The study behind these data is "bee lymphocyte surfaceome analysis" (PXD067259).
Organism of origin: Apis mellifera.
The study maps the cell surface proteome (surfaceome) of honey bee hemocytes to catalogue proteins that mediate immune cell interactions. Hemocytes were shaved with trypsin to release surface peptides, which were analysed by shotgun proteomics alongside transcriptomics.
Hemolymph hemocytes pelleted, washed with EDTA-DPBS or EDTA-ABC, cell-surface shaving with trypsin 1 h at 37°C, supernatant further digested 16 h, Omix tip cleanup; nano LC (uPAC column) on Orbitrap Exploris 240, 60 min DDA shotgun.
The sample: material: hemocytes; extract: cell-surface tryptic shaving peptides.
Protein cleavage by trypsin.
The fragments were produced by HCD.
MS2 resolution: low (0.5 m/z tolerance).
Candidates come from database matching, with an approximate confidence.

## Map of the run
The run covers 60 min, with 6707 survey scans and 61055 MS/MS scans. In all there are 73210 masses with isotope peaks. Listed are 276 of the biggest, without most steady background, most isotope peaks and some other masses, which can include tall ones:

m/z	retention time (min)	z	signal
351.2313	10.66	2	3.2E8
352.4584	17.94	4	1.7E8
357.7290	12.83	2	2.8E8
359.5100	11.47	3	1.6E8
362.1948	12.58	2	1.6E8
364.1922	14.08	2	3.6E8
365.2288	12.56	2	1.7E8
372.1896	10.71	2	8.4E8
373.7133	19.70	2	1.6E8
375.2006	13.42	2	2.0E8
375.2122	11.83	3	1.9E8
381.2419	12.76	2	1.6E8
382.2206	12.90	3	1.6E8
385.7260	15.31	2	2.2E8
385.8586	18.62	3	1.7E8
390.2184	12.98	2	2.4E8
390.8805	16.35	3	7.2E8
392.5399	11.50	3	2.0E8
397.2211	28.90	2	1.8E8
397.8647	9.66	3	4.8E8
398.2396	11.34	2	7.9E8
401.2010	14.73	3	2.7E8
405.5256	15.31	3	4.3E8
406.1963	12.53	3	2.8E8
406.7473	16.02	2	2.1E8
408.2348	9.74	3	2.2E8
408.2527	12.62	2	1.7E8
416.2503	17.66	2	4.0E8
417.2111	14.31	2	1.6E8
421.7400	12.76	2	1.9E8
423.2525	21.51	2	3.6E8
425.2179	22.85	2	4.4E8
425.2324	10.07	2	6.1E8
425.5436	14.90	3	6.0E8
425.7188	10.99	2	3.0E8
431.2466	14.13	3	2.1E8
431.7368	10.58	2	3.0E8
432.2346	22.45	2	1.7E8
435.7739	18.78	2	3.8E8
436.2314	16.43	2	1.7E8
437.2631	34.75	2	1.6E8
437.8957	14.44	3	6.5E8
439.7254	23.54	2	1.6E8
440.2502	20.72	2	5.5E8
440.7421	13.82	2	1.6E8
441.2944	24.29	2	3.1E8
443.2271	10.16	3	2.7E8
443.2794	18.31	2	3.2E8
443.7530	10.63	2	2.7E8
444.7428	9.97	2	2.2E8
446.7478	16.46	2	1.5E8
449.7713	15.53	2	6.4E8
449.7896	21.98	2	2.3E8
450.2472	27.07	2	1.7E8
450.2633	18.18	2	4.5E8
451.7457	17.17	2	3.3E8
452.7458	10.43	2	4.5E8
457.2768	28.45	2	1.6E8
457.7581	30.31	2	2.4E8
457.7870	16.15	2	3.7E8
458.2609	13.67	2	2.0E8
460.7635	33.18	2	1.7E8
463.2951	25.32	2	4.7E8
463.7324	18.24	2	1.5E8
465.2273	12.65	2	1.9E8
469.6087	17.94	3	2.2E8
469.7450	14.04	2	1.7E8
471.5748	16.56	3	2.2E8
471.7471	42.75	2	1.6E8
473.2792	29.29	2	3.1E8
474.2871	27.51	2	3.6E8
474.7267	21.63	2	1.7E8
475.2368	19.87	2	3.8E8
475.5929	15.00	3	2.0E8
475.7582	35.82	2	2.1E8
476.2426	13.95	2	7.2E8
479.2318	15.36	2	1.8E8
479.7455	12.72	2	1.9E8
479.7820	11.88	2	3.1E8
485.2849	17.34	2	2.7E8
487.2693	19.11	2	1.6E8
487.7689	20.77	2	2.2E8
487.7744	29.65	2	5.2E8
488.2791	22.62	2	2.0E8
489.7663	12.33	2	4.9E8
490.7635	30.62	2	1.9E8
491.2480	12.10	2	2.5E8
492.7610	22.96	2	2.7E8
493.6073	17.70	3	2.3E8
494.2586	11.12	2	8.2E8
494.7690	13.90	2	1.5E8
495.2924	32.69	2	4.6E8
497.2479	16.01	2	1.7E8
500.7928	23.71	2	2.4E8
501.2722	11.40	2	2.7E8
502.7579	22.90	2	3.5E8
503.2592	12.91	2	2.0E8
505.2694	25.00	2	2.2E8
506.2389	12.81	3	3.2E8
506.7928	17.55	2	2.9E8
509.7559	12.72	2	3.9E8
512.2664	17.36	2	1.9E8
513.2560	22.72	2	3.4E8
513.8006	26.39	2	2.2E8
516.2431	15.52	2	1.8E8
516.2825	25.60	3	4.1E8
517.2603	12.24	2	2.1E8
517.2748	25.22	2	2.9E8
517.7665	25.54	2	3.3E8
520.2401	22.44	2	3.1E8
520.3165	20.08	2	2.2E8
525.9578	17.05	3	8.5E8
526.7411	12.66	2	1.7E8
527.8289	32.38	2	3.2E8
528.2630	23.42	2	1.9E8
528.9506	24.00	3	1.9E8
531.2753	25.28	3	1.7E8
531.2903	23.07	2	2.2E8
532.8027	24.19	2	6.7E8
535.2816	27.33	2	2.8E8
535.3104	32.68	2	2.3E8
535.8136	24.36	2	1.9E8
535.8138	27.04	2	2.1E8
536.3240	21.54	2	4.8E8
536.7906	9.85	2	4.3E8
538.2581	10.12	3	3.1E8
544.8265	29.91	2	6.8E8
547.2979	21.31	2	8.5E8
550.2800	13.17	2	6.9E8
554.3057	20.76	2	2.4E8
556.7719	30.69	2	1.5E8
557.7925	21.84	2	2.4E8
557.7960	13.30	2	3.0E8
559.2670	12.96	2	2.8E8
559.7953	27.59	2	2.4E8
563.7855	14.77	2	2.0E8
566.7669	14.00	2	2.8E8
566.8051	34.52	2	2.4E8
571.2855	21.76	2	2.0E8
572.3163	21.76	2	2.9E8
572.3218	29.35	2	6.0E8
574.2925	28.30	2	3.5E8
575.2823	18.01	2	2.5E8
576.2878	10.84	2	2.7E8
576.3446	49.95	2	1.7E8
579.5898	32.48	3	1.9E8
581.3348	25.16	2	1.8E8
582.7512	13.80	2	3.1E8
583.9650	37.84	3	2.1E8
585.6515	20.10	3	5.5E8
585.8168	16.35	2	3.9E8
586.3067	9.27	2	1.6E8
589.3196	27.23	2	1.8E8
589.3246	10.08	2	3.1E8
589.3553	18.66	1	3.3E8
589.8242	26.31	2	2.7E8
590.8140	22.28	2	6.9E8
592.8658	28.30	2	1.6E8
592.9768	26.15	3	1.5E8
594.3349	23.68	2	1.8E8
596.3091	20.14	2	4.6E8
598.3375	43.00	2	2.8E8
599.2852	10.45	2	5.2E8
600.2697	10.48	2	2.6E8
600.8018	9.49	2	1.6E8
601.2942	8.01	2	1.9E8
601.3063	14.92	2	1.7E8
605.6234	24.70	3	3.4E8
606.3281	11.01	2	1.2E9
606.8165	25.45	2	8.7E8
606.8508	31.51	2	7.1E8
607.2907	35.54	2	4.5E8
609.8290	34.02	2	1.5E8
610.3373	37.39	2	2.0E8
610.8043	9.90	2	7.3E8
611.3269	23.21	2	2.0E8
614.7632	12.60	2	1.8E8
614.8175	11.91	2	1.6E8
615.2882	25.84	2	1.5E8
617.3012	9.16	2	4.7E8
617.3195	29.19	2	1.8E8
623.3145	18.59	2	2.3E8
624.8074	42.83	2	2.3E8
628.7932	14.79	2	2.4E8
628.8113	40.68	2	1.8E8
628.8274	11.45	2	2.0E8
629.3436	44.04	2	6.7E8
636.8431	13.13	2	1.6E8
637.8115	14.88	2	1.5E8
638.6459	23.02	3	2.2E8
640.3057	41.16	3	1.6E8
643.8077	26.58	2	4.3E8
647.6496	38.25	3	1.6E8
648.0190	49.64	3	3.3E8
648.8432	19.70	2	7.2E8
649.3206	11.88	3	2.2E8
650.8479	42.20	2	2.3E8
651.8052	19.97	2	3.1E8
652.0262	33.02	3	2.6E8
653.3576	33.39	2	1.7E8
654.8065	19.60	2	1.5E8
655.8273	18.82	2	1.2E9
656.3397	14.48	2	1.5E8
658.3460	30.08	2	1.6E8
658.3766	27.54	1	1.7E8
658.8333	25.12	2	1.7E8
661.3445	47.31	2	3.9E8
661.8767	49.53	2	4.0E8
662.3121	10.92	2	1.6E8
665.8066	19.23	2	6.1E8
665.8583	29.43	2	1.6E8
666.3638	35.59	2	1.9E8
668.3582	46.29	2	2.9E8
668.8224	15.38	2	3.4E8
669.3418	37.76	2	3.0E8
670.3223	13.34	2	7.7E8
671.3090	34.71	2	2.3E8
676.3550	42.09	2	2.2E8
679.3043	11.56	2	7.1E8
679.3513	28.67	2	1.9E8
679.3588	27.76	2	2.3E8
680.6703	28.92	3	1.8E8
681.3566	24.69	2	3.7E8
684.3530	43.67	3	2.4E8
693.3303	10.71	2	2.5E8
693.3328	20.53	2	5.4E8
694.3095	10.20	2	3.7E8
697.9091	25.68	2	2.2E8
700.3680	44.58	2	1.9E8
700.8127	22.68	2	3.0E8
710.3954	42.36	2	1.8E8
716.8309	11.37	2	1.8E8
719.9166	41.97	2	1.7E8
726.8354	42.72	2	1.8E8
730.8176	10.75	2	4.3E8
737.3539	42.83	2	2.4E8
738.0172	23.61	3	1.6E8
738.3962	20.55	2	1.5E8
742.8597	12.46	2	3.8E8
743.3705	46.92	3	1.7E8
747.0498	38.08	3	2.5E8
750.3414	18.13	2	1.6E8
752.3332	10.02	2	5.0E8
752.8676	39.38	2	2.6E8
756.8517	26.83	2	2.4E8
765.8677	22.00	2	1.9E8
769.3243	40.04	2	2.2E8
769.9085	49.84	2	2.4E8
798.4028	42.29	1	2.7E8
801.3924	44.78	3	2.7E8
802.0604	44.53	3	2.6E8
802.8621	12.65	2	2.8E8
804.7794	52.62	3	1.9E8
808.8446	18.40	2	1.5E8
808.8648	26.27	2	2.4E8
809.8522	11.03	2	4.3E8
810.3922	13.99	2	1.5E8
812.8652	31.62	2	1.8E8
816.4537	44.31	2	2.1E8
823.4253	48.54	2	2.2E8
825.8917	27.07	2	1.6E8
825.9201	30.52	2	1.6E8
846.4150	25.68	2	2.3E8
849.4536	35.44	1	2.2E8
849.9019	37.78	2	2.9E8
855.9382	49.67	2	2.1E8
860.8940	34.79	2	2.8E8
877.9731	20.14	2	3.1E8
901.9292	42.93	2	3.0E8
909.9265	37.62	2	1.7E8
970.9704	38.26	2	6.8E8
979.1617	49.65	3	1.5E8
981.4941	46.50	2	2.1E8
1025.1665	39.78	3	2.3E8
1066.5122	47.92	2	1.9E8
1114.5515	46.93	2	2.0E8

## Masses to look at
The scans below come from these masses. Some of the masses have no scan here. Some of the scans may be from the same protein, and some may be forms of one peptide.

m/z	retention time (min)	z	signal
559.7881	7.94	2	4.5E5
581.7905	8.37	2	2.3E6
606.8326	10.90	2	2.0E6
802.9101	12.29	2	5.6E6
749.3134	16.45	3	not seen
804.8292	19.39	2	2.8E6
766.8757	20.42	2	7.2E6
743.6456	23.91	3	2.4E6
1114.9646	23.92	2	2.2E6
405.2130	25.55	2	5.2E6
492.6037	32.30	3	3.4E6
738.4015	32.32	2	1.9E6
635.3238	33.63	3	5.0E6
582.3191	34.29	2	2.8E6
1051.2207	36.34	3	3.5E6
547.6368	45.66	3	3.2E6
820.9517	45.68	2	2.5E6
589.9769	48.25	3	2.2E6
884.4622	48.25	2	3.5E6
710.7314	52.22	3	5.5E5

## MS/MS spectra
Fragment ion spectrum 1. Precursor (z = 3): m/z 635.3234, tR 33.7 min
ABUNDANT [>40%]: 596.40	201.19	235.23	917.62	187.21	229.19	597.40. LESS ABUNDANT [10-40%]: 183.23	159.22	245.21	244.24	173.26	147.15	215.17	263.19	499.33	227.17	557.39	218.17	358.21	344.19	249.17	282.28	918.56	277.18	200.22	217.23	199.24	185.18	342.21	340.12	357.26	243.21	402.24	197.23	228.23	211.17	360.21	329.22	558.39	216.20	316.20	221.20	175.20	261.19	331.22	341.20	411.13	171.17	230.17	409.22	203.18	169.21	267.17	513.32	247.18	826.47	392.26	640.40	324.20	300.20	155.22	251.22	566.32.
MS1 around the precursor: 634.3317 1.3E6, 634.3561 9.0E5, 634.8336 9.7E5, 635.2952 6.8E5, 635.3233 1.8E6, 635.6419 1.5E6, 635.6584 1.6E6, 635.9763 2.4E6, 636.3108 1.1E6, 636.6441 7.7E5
Best match: LSVEDLMAQPSHPPPSAK
Match probability: 0.99
Source protein: SWI/SNF complex subunit SMARCC2 (LOC409501, A0A7M7M5L0)
Ion assignments: {"147.15": "y1", "218.17": "y2", "402.24": "y4", "499.33": "y5", "596.40": "y6", "917.62": "y9", "201.19": "b2", "300.20": "b3", "200.22": "y2-H2O", "183.23": "b2-H2O", "173.26": "a2", "597.40": "y6 M+1", "918.56": "y9 M+1"}

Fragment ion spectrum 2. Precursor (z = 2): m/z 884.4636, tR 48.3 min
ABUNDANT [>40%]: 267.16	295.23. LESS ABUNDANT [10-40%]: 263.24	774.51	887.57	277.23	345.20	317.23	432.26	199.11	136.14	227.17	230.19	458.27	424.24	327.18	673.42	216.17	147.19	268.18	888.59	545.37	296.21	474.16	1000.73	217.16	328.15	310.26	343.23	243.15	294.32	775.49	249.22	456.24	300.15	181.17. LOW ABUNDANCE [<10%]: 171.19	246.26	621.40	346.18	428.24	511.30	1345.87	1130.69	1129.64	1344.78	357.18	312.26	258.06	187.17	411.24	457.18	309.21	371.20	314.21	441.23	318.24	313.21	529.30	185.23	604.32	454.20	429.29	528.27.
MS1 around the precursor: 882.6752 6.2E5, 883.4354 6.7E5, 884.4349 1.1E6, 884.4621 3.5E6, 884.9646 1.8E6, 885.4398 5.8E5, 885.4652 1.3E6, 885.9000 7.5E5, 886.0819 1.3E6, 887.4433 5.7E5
Best match: FFESQEILTQLDAVK
Match probability: 0.99
Source protein: SWI/SNF complex subunit SMARCC2 (LOC409501, A0A7M7M5L0)
Ion assignments: {"147.19": "y1", "246.26": "y2", "317.23": "y3", "432.26": "y4", "545.37": "y5", "673.42": "y6", "774.51": "y7", "887.57": "y8", "1000.73": "y9", "1129.64": "y10", "1344.78": "y12", "295.23": "b2", "424.24": "b3", "511.30": "b4", "528.27": "y5-NH3", "277.23": "b2-H2O", "621.40": "b5-H2O", "267.16": "a2", "775.49": "y7 M+1", "888.59": "y8 M+1", "1345.87": "y12 M+1"}

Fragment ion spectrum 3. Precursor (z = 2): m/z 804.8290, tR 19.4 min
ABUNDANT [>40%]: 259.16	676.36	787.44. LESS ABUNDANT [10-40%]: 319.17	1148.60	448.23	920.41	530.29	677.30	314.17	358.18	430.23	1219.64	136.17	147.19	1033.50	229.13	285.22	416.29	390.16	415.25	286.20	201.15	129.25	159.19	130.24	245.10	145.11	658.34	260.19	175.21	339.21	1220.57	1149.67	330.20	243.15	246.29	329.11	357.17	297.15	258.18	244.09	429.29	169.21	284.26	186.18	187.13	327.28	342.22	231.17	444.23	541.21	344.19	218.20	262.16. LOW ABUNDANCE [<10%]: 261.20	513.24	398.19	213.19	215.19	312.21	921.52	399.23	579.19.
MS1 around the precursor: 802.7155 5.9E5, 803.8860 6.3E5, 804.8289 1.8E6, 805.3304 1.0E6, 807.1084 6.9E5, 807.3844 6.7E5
Best match: SGNMADLDEPMEGDK
Match probability: 0.99
Source protein: SWI/SNF complex subunit SMARCC2 (LOC409501, A0A7M7M5L0)
Ion assignments: {"147.19": "y1", "262.16": "y2", "319.17": "y3", "448.23": "y4", "579.19": "y5", "676.36": "y6", "920.41": "y8", "1033.50": "y9", "1148.60": "y10", "1219.64": "y11", "145.11": "b2", "259.16": "b3", "390.16": "b4", "430.23": "y4-H2O", "658.34": "y6-H2O", "444.23": "b5-NH3", "231.17": "a3", "787.44": "b8-NH3 or y7-H2O", "677.30": "y6 M+1", "921.52": "y8 M+1", "1149.67": "y10 M+1", "1220.57": "y11 M+1"}

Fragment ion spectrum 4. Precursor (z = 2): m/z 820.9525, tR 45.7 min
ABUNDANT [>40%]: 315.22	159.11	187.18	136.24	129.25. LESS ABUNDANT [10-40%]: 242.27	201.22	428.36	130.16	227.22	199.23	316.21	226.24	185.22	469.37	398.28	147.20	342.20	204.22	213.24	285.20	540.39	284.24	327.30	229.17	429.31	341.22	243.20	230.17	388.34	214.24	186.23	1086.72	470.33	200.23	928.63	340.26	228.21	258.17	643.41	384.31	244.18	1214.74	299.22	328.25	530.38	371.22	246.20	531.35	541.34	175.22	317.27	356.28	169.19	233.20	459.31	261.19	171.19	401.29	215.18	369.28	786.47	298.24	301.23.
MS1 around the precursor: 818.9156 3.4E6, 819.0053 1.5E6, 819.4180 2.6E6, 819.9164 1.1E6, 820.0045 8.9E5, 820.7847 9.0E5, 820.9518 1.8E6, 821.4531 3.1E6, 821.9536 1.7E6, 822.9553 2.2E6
Best match: DAQLQSAAAAALAAAAVK
Match probability: 0.99
Source protein: SWI/SNF complex subunit SMARCC2 (LOC409501, A0A7M7M5L0)
Ion assignments: {"147.20": "y1", "246.20": "y2", "388.34": "y4", "459.31": "y5", "530.38": "y6", "187.18": "b2", "315.22": "b3", "428.36": "b4", "129.25": "y1-H2O", "229.17": "y2-NH3", "299.22": "y3-H2O", "371.22": "y4-NH3", "169.19": "b2-H2O", "298.24": "b3-NH3", "159.11": "a2", "643.41": "b6 or y7"}

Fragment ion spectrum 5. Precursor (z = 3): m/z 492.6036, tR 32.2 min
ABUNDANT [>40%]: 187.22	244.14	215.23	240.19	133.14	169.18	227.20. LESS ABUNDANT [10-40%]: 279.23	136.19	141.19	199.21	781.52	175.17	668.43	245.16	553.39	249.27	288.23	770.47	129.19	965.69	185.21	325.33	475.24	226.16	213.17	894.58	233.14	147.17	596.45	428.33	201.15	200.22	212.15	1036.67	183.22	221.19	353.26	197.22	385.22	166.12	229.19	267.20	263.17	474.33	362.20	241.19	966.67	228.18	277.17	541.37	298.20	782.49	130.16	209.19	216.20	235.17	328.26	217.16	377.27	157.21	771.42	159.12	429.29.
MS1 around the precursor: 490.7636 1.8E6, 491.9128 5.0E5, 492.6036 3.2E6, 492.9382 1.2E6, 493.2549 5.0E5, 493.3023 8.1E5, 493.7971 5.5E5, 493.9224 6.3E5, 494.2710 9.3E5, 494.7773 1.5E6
Best match: DQVPAALLDQHLR
Match probability: 0.99
Source protein: SWI/SNF complex subunit SMARCC2 (LOC409501, A0A7M7M5L0)
Ion assignments: {"175.17": "y1", "288.23": "y2", "213.17": "y3++", "553.39": "y4", "668.43": "y5", "781.52": "y6", "894.58": "y7", "965.69": "y8", "1036.67": "y9", "244.14": "b2", "157.21": "y1-H2O", "226.16": "b2-H2O", "782.49": "y6 M+1", "966.67": "y8 M+1"}

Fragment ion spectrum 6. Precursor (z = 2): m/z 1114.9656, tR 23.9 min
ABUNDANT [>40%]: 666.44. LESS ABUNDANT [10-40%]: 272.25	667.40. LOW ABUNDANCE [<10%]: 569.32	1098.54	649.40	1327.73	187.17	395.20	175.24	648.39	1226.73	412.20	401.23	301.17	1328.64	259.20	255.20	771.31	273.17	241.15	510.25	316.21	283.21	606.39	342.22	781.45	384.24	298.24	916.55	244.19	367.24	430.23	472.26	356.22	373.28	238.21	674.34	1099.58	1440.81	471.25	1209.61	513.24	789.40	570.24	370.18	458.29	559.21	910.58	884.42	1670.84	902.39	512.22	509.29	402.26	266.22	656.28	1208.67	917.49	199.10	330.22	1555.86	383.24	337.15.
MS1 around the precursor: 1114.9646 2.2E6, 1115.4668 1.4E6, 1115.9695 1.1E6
Best match: GGGEEEDDLTQGMEDPPAEPR
Match probability: 0.99
Source protein: SWI/SNF complex subunit SMARCC2 (LOC409501, A0A7M7M5L0)
Ion assignments: {"175.24": "y1", "272.25": "y2", "401.23": "y3", "569.32": "y5", "666.44": "y6", "781.45": "y7", "1098.54": "y10", "1226.73": "y11", "1327.73": "y12", "301.17": "b4", "255.20": "y2-NH3", "648.39": "y6-H2O", "649.40": "y6-NH3", "283.21": "b4-H2O", "412.20": "b5-H2O", "771.31": "b8-H2O", "570.24": "y5 M+1", "667.40": "y6 M+1", "1099.58": "y10 M+1", "1328.64": "y12 M+1"}

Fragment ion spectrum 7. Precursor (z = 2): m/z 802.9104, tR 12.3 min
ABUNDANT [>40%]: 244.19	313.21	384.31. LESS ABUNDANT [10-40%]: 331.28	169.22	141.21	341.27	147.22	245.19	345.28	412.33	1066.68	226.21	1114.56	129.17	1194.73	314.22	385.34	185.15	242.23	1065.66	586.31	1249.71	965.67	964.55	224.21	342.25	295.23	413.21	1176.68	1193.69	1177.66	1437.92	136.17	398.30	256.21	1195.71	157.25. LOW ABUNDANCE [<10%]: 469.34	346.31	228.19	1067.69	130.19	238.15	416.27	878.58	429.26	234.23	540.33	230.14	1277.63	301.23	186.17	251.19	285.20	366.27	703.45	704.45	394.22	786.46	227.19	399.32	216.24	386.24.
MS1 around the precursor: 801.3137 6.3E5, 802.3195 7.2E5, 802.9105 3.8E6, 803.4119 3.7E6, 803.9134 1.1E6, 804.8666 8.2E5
Best match: APSGVQTSSSSSLATPK
Match probability: 0.99
Source protein: SWI/SNF complex subunit SMARCC2 (LOC409501, A0A7M7M5L0)
Ion assignments: {"147.22": "y1", "244.19": "y2", "345.28": "y3", "416.27": "y4", "703.45": "y7", "964.55": "y10", "1065.66": "y11", "1193.69": "y12", "169.22": "b2", "256.21": "b3", "313.21": "b4", "412.33": "b5", "540.33": "b6", "129.17": "y1-H2O", "226.21": "y2-H2O", "398.30": "y4-H2O", "1176.68": "y12-NH3", "238.15": "b3-H2O", "295.23": "b4-H2O", "394.22": "b5-H2O", "141.21": "a2", "228.19": "a3", "285.20": "a4", "384.31": "a5", "1177.66": "y12-NH3 M+1"}

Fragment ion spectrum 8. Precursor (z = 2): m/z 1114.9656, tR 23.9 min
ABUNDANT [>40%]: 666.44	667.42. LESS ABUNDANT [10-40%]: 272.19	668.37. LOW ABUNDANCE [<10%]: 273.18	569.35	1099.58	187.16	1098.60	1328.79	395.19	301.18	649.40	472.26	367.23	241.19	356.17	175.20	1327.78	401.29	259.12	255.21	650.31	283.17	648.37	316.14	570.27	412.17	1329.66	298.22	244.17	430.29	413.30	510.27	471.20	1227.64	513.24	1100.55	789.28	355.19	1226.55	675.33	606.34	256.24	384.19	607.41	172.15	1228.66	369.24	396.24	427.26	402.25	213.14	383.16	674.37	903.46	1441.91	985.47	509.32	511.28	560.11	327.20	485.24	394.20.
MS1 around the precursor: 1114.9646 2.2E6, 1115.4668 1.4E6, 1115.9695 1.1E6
The same precursor as scan 6 and at about the same time. Recurring here: that scan's y1, y2, y3, y5, y6, y10, y11 and y12.
Best match: GGGEEEDDLTQGMEDPPAEPR
Match probability: 0.99
Source protein: SWI/SNF complex subunit SMARCC2 (LOC409501, A0A7M7M5L0)
Ion assignments: {"175.20": "y1", "272.19": "y2", "401.29": "y3", "472.26": "y4", "569.35": "y5", "666.44": "y6", "1098.60": "y10", "1226.55": "y11", "1327.78": "y12", "172.15": "b3", "301.18": "b4", "430.29": "b5", "789.28": "b8", "255.21": "y2-NH3", "384.19": "y3-NH3", "648.37": "y6-H2O", "649.40": "y6-NH3", "283.17": "b4-H2O", "412.17": "b5-H2O", "985.47": "b10-H2O", "570.27": "y5 M+1"}

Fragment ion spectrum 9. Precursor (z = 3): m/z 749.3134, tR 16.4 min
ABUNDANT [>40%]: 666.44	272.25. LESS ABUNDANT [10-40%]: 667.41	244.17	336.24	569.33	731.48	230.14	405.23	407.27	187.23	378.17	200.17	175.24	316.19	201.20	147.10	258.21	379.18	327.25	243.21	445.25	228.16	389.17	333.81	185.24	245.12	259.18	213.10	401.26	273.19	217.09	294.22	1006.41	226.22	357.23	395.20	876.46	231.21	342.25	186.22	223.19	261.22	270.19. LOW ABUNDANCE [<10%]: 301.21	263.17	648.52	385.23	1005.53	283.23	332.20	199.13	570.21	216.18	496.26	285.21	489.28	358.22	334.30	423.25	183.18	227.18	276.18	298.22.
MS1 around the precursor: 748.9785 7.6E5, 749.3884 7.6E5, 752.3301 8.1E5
Best match: GGGEEEDDLTQGM[+15.9949]EDPPAEPR isolated at M+1
Match probability: 0.80
Also possible: something else (0.20)
Source protein: SWI/SNF complex subunit SMARCC2 (LOC409501, A0A7M7M5L0), if the peptide is right
Ion assignments: {"175.24": "y1", "272.25": "y2", "401.26": "y3", "569.33": "y5", "666.44": "y6", "301.21": "b4", "283.23": "b4-H2O", "570.21": "y5 M+1", "667.41": "y6 M+1"}

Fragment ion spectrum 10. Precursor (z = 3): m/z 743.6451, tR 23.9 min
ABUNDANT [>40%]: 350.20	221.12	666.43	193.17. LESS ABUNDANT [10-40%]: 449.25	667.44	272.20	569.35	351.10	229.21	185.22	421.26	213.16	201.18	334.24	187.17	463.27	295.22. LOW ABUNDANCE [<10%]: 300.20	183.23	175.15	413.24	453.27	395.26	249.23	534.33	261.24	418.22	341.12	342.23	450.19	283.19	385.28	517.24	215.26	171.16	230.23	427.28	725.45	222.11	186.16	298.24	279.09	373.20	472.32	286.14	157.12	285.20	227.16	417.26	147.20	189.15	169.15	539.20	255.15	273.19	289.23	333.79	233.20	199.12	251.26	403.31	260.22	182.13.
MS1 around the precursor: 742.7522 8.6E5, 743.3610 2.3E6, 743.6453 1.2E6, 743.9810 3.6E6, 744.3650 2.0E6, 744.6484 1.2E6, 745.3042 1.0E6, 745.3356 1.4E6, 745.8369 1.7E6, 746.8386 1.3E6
Same neutral mass as scan 6, at another charge and at about the same time. Recurring here: scan 6's y1, y2, y5 and y6.
Best match: GGGEEEDDLTQGMEDPPAEPR
Match probability: 0.90
Source protein: SWI/SNF complex subunit SMARCC2 (LOC409501, A0A7M7M5L0)
Ion assignments: {"175.15": "y1", "272.20": "y2", "201.18": "y3++", "472.32": "y4", "569.35": "y5", "666.43": "y6", "667.44": "y6 M+1"}

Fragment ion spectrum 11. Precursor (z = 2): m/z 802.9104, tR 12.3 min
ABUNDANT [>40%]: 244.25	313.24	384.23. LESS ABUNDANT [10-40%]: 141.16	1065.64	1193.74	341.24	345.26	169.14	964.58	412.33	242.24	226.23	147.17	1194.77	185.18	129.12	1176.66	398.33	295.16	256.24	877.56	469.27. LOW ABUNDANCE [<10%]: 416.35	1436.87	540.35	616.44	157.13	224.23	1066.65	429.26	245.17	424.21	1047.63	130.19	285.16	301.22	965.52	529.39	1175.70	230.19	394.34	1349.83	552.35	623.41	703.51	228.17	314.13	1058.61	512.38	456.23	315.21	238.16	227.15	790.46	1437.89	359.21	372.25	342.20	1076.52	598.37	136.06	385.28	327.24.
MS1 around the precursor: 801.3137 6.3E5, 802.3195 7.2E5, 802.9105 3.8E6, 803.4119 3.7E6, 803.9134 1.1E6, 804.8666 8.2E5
Same precursor as scan 7 and at about the same time. The peaks in common include that scan's y1, y2, y3, y4, y7, y10, y11 and y12.
Best match: APSGVQTSSSSSLATPK
Match probability: 0.99
Source protein: SWI/SNF complex subunit SMARCC2 (LOC409501, A0A7M7M5L0)
Ion assignments: {"147.17": "y1", "244.25": "y2", "345.26": "y3", "416.35": "y4", "529.39": "y5", "616.44": "y6", "703.51": "y7", "790.46": "y8", "877.56": "y9", "964.58": "y10", "1065.64": "y11", "1193.74": "y12", "1349.83": "y14", "1436.87": "y15", "169.14": "b2", "256.24": "b3", "313.24": "b4", "412.33": "b5", "540.35": "b6", "1076.52": "b12", "129.12": "y1-H2O", "226.23": "y2-H2O", "327.24": "y3-H2O", "398.33": "y4-H2O", "598.37": "y6-H2O", "1047.63": "y11-H2O", "1175.70": "y12-H2O", "1176.66": "y12-NH3", "238.16": "b3-H2O", "295.16": "b4-H2O", "394.34": "b5-H2O", "623.41": "b7-H2O", "1058.61": "b12-H2O", "141.16": "a2", "228.17": "a3", "285.16": "a4", "384.23": "a5", "965.52": "y10 M+1", "1066.65": "y11 M+1", "1194.77": "y12 M+1", "1437.89": "y15 M+1"}

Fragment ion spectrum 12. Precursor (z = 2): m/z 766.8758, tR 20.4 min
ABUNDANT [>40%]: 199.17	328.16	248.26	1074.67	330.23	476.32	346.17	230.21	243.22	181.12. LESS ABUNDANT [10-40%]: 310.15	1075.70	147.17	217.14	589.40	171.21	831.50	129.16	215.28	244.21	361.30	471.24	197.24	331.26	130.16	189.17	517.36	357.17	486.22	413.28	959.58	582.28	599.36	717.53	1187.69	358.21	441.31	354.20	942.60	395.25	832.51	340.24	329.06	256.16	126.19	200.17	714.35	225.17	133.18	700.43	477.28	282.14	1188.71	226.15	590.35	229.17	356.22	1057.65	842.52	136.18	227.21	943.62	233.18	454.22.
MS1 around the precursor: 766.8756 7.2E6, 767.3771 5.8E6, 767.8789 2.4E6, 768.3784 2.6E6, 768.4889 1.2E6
Best match: ESEIDQNQLDITK
Match probability: 0.99
Source protein: SWI/SNF complex subunit SMARCC2 (LOC409501, A0A7M7M5L0)
Ion assignments: {"147.17": "y1", "248.26": "y2", "361.30": "y3", "476.32": "y4", "589.40": "y5", "717.53": "y6", "831.50": "y7", "959.58": "y8", "1074.67": "y9", "1187.69": "y10", "217.14": "b2", "346.17": "b3", "129.16": "y1-H2O", "700.43": "y6-NH3", "199.17": "b2-H2O", "328.16": "b3-H2O", "441.31": "b4-H2O", "189.17": "a2", "1057.65": "b9 or y9-NH3", "477.28": "y4 M+1", "590.35": "y5 M+1", "832.51": "y7 M+1", "1075.70": "y9 M+1", "1188.71": "y10 M+1"}

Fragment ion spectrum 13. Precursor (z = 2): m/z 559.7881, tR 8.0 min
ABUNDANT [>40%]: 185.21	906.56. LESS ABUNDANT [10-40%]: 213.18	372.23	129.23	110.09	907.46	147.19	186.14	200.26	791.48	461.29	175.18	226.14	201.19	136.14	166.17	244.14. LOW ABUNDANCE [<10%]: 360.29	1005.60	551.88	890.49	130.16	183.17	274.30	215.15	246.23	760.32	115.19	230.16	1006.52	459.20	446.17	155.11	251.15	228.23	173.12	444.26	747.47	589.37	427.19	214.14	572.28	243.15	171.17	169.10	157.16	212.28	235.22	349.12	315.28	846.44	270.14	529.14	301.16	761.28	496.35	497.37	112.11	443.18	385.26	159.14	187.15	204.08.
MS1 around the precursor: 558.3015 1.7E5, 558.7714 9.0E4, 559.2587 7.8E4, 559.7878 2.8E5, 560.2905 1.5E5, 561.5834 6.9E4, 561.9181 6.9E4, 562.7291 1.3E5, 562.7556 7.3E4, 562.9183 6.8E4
Best match: IVDSDQTNVK
Match probability: 0.99
Source protein: Nuclear cap-binding protein subunit 3 (100576768, A0A7M7GA65)
Ion assignments: {"147.19": "y1", "246.23": "y2", "360.29": "y3", "461.29": "y4", "589.37": "y5", "791.48": "y7", "906.56": "y8", "1005.60": "y9", "213.18": "b2", "129.23": "y1-H2O", "228.23": "y2-H2O", "444.26": "y4-NH3", "572.28": "y5-NH3", "185.21": "a2", "907.46": "y8 M+1", "1006.52": "y9 M+1"}

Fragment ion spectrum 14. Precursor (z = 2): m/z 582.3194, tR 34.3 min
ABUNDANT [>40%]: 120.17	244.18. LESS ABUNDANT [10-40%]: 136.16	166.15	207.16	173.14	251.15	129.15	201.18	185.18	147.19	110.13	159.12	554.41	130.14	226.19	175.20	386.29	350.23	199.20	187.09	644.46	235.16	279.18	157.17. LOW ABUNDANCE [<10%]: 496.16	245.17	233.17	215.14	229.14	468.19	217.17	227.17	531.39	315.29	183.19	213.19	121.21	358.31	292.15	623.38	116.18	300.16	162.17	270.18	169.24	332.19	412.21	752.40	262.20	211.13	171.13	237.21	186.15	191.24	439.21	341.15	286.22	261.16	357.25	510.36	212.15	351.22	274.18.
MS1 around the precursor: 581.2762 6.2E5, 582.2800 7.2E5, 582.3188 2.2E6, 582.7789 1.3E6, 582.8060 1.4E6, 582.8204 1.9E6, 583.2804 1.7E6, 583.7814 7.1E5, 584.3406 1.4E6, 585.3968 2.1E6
Best match: FSDAVLSSLPK
Match probability: 0.99
Source protein: Protein DIS3 homolog (413944, A0A7M7TFJ3)
Ion assignments: {"147.19": "y1", "244.18": "y2", "357.25": "y3", "531.39": "y5", "644.46": "y6", "235.16": "b2", "350.23": "b3", "129.15": "y1-H2O", "226.19": "y2-H2O", "217.17": "b2-H2O", "332.19": "b3-H2O", "207.16": "a2"}

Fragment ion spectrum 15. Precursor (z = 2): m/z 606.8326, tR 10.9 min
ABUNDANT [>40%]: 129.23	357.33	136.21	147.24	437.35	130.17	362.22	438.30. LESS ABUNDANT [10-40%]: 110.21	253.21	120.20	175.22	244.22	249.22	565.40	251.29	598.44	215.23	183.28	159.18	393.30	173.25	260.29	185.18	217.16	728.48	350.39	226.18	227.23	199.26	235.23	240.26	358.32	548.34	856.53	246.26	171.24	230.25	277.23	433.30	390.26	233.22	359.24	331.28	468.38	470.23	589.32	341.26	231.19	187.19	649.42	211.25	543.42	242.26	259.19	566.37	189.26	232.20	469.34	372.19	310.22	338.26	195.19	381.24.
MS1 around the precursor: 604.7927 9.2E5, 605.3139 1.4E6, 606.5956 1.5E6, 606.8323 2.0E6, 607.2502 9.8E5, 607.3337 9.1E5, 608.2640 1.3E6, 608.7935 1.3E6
Best match: KQDNELQPLK
Match probability: 0.95
Source protein: SWI/SNF complex subunit SMARCC2 (LOC409501, A0A7M7M5L0)
Ion assignments: {"147.24": "y1", "260.29": "y2", "357.33": "y3", "372.19": "b3", "728.48": "b6", "856.53": "b7", "129.23": "y1-H2O", "242.26": "y2-H2O", "240.26": "b2-NH3", "468.38": "b4-H2O or y4-NH3", "358.32": "y3 M+1"}

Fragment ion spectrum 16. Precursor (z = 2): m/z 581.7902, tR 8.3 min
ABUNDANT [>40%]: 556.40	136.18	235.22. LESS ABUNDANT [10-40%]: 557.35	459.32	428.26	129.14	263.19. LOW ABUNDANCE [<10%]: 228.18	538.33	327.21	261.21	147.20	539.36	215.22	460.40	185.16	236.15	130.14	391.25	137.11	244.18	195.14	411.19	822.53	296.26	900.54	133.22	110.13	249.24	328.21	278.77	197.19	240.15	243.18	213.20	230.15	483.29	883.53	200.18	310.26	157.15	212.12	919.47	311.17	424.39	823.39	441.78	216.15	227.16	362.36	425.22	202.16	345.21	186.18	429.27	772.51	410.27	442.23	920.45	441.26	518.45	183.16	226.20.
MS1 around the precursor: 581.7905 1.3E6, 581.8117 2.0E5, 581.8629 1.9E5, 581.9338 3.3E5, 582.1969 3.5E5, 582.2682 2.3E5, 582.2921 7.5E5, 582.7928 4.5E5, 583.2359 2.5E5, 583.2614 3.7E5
Best match: YVQTDPPTNK
Match probability: 0.99
Source protein: SWI/SNF complex subunit SMARCC2 (LOC409501, A0A7M7M5L0)
Ion assignments: {"147.20": "y1", "261.21": "y2", "362.36": "y3", "459.32": "y4", "556.40": "y5", "772.51": "y7", "900.54": "y8", "263.19": "b2", "391.25": "b3", "129.14": "y1-H2O", "243.18": "y2-H2O", "244.18": "y2-NH3", "345.21": "y3-NH3", "441.26": "y4-H2O", "538.33": "y5-H2O", "883.53": "y8-NH3", "235.22": "a2", "460.40": "y4 M+1", "557.35": "y5 M+1"}

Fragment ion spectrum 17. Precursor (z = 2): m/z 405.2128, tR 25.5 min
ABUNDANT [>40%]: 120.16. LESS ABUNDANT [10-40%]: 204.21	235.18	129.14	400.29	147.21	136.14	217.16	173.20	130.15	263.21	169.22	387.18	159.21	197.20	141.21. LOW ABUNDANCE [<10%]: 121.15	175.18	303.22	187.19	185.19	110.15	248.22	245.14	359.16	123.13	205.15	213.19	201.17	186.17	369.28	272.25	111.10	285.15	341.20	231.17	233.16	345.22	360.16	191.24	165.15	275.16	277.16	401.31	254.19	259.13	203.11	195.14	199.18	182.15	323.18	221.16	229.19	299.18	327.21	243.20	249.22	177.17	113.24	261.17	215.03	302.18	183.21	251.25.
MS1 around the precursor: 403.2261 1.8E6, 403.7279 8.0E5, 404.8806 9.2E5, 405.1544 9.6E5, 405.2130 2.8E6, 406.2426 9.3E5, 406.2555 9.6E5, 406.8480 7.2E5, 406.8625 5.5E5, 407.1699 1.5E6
Best match: FDFPVGK
Match probability: 0.95
Source protein: SWI/SNF complex subunit SMARCC2 (LOC409501, A0A7M7M5L0)
Ion assignments: {"147.21": "y1", "204.21": "y2", "303.22": "y3", "400.29": "y4", "263.21": "b2", "129.14": "y1-H2O", "187.19": "y2-NH3", "245.14": "b2-H2O", "235.18": "a2", "401.31": "y4 M+1"}

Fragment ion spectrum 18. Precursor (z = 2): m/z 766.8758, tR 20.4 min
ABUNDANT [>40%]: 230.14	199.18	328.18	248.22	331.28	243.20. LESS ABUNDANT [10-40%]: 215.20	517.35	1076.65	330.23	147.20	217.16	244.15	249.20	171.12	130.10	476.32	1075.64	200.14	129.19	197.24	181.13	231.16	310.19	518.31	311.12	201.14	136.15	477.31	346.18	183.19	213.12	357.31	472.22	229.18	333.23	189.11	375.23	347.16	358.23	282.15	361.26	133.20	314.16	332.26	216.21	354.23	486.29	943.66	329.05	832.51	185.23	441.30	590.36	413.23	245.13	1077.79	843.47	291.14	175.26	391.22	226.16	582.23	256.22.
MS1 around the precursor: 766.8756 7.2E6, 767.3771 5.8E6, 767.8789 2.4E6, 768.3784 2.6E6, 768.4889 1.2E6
The same precursor as scan 12 and at about the same time. Shared peaks include scan 12's b2, b3, y1, y2, y3 and y4.
Best match: ESEIDQNQLDITK
Match probability: 0.99
Source protein: SWI/SNF complex subunit SMARCC2 (LOC409501, A0A7M7M5L0)
Ion assignments: {"147.20": "y1", "248.22": "y2", "361.26": "y3", "476.32": "y4", "217.16": "b2", "346.18": "b3", "129.19": "y1-H2O", "130.10": "y1-NH3", "199.18": "b2-H2O", "328.18": "b3-H2O", "441.30": "b4-H2O", "189.11": "a2"}

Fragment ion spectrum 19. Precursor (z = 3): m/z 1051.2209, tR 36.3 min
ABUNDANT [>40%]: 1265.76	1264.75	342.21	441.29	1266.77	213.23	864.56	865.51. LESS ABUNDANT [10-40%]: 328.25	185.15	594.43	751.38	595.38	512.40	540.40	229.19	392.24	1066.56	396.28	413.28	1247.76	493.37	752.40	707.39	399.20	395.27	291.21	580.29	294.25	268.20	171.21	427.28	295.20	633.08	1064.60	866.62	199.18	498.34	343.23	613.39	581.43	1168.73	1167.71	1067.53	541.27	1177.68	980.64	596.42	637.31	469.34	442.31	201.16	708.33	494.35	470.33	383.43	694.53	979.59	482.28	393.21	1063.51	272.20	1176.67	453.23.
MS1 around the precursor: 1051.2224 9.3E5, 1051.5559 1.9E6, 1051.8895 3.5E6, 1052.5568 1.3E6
Best match: IVEVVATPTNPPVTGQGNIPTSGNTLTTTGSK
Match probability: 0.90
Source protein: SWI/SNF complex subunit SMARCC2 (LOC409501, A0A7M7M5L0)
Ion assignments: {"291.21": "y3", "392.24": "y4", "493.37": "y5", "594.43": "y6", "707.39": "y7", "979.59": "y10", "1066.56": "y11", "1167.71": "y12", "1264.75": "y13", "633.08": "y13++", "1064.60": "y22++", "213.23": "b2", "342.21": "b3", "441.29": "b4", "540.40": "b5", "694.53": "b7-H2O", "185.15": "a2", "413.28": "a4", "512.40": "a5", "442.31": "b4 M+1", "1067.53": "y11 M+1"}

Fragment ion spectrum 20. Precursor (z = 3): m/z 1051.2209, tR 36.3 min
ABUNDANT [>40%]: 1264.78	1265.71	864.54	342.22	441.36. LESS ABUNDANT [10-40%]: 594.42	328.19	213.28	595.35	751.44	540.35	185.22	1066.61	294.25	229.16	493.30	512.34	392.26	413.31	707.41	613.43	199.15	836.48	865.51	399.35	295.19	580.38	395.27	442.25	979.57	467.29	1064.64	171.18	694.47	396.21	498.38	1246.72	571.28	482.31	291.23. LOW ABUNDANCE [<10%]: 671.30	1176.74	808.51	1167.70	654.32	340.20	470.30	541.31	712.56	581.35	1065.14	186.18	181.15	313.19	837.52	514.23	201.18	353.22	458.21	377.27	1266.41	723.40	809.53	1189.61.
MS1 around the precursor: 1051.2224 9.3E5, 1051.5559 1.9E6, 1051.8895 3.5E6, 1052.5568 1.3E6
The same precursor as scan 19 and at about the same time. Shared peaks include scan 19's y5, y6, y7, y10, y11, y12, y13 and y22++.
Best match: IVEVVATPTNPPVTGQGNIPTSGNTLTTTGSK
Match probability: 0.99
Source protein: SWI/SNF complex subunit SMARCC2 (LOC409501, A0A7M7M5L0)
Ion assignments: {"291.23": "y3", "392.26": "y4", "493.30": "y5", "594.42": "y6", "707.41": "y7", "808.51": "y8", "979.57": "y10", "1066.61": "y11", "1167.70": "y12", "1264.78": "y13", "1064.64": "y22++", "213.28": "b2", "342.22": "b3", "441.36": "b4", "540.35": "b5", "712.56": "b7", "1246.72": "y13-H2O", "694.47": "b7-H2O", "185.22": "a2", "413.31": "a4", "442.25": "b4 M+1", "541.31": "b5 M+1", "1265.71": "y13 M+1"}

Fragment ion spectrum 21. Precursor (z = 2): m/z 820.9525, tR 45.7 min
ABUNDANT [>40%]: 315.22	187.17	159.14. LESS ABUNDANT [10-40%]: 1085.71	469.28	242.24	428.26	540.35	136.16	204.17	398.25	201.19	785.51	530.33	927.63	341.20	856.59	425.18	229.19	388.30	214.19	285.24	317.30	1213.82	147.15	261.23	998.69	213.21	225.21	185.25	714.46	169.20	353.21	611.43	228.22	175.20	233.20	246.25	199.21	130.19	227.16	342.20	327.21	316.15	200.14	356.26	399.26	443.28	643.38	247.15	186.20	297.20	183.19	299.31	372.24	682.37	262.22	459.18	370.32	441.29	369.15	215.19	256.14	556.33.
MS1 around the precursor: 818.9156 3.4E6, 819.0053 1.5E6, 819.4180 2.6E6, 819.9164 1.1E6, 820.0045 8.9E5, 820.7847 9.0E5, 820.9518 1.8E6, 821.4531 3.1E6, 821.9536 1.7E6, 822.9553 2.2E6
The same precursor as scan 4 and at about the same time. The peaks in common include scan 4's b2, b3, b4, y1, y2, y4 and y6.
Best match: DAQLQSAAAAALAAAAVK
Match probability: 0.99
Source protein: SWI/SNF complex subunit SMARCC2 (LOC409501, A0A7M7M5L0)
Ion assignments: {"147.15": "y1", "246.25": "y2", "317.30": "y3", "388.30": "y4", "530.33": "y6", "856.59": "y10", "927.63": "y11", "998.69": "y12", "1085.71": "y13", "1213.82": "y14", "187.17": "b2", "315.22": "b3", "428.26": "b4", "556.33": "b5", "643.38": "b6", "130.19": "y1-NH3", "228.22": "y2-H2O", "229.19": "y2-NH3", "299.31": "y3-H2O", "370.32": "y4-H2O", "441.29": "y5-H2O", "169.20": "b2-H2O", "297.20": "b3-H2O", "159.14": "a2", "714.46": "b7 or y8", "785.51": "b8 or y9"}

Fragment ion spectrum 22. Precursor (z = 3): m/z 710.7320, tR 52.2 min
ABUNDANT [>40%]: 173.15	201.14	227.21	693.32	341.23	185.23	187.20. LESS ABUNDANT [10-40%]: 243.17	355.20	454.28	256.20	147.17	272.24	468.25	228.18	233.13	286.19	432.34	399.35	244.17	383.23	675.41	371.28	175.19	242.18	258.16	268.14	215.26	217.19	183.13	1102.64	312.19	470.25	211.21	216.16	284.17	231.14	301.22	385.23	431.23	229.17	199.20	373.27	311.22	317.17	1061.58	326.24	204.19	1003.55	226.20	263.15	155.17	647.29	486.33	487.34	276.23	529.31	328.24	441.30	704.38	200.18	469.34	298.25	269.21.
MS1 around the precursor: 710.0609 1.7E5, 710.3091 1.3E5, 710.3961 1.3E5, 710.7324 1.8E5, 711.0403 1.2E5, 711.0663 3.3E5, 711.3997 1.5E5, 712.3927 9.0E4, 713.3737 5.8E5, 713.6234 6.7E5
Best match: SLATLIVQLLQFQEDNLGK
Match probability: 0.99
Source protein: SWI/SNF complex subunit SMARCC2 (LOC409501, A0A7M7M5L0)
Ion assignments: {"147.17": "y1", "204.19": "y2", "317.17": "y3", "431.23": "y4", "675.41": "y6", "201.14": "b2", "272.24": "b3", "373.27": "b4", "486.33": "b5", "470.25": "b9++", "529.31": "y5-NH3", "183.13": "b2-H2O", "173.15": "a2"}

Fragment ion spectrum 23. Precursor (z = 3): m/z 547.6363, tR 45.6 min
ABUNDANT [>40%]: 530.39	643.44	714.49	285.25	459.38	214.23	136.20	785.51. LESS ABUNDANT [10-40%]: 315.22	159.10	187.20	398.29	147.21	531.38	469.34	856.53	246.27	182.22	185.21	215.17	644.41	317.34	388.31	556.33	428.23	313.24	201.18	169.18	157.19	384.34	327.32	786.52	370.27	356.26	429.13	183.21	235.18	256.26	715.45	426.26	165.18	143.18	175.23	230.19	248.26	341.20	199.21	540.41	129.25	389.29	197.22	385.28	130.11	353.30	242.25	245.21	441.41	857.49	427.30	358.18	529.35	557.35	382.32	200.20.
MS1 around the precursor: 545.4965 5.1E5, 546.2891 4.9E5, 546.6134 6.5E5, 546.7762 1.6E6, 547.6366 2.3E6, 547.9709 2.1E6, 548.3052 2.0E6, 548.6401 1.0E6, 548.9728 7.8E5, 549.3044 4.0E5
The same neutral mass as scan 4, at another charge and at about the same time. Shared peaks include scan 4's b2, b3, b4, y1, y2, y4, y5 and y6.
Best match: DAQLQSAAAAALAAAAVK
Match probability: 0.99
Source protein: SWI/SNF complex subunit SMARCC2 (LOC409501, A0A7M7M5L0)
Ion assignments: {"147.21": "y1", "246.27": "y2", "317.34": "y3", "388.31": "y4", "459.38": "y5", "230.19": "y5++", "530.39": "y6", "714.49": "y8", "187.20": "b2", "315.22": "b3", "428.23": "b4", "441.41": "y5-H2O", "169.18": "b2-H2O", "159.10": "a2", "556.33": "b5 or b12++", "643.44": "y7 or b6", "785.51": "b8 or y9", "856.53": "b9 or y10", "531.38": "y6 M+1", "715.45": "y8 M+1"}

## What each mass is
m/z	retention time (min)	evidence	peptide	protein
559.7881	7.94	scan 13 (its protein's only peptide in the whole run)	IVDSDQTNVK	Nuclear cap-binding protein subunit 3 (A0A7M7GA65) (rests on one peptide)
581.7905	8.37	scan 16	YVQTDPPTNK	SWI/SNF complex subunit SMARCC2 (A0A7M7M5L0)
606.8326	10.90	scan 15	KQDNELQPLK	SWI/SNF complex subunit SMARCC2 (A0A7M7M5L0)
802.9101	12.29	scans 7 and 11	APSGVQTSSSSSLATPK	SWI/SNF complex subunit SMARCC2 (A0A7M7M5L0)
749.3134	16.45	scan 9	GGGEEEDDLTQGM[+15.9949]EDPPAEPR isolated at M+1 (uncertain)	SWI/SNF complex subunit SMARCC2 (A0A7M7M5L0), if the peptide is right
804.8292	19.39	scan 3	SGNMADLDEPMEGDK	SWI/SNF complex subunit SMARCC2 (A0A7M7M5L0)
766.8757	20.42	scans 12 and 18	ESEIDQNQLDITK	SWI/SNF complex subunit SMARCC2 (A0A7M7M5L0)
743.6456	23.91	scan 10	GGGEEEDDLTQGMEDPPAEPR	SWI/SNF complex subunit SMARCC2 (A0A7M7M5L0)
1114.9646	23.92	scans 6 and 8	GGGEEEDDLTQGMEDPPAEPR	SWI/SNF complex subunit SMARCC2 (A0A7M7M5L0)
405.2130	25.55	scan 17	FDFPVGK	SWI/SNF complex subunit SMARCC2 (A0A7M7M5L0)
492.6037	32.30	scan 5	DQVPAALLDQHLR	SWI/SNF complex subunit SMARCC2 (A0A7M7M5L0)
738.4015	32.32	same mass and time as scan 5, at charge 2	DQVPAALLDQHLR	SWI/SNF complex subunit SMARCC2 (A0A7M7M5L0)
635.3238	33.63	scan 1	LSVEDLMAQPSHPPPSAK	SWI/SNF complex subunit SMARCC2 (A0A7M7M5L0)
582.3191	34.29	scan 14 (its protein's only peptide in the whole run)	FSDAVLSSLPK	Protein DIS3 homolog (A0A7M7TFJ3) (rests on one peptide)
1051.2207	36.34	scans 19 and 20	IVEVVATPTNPPVTGQGNIPTSGNTLTTTGSK	SWI/SNF complex subunit SMARCC2 (A0A7M7M5L0)
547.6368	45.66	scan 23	DAQLQSAAAAALAAAAVK	SWI/SNF complex subunit SMARCC2 (A0A7M7M5L0)
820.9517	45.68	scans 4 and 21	DAQLQSAAAAALAAAAVK	SWI/SNF complex subunit SMARCC2 (A0A7M7M5L0)
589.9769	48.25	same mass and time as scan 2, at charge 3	FFESQEILTQLDAVK	SWI/SNF complex subunit SMARCC2 (A0A7M7M5L0)
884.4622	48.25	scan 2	FFESQEILTQLDAVK	SWI/SNF complex subunit SMARCC2 (A0A7M7M5L0)
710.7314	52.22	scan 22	SLATLIVQLLQFQEDNLGK	SWI/SNF complex subunit SMARCC2 (A0A7M7M5L0)

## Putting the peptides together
- Scans 1, 2, 3, 4, 5, 6, 7, 8, 10, 11, 12, 15, 16, 17, 18, 19, 20, 21, 22 and 23: 13 peptides of SWI/SNF complex subunit SMARCC2 (LOC409501, A0A7M7M5L0). These scans cover residues 16-30, 40-68, 111-117, 279-296, 318-334, 338-415, 744-756, 824-836 and 869-886 of its 1026 residues. Scan 9 may belong here too.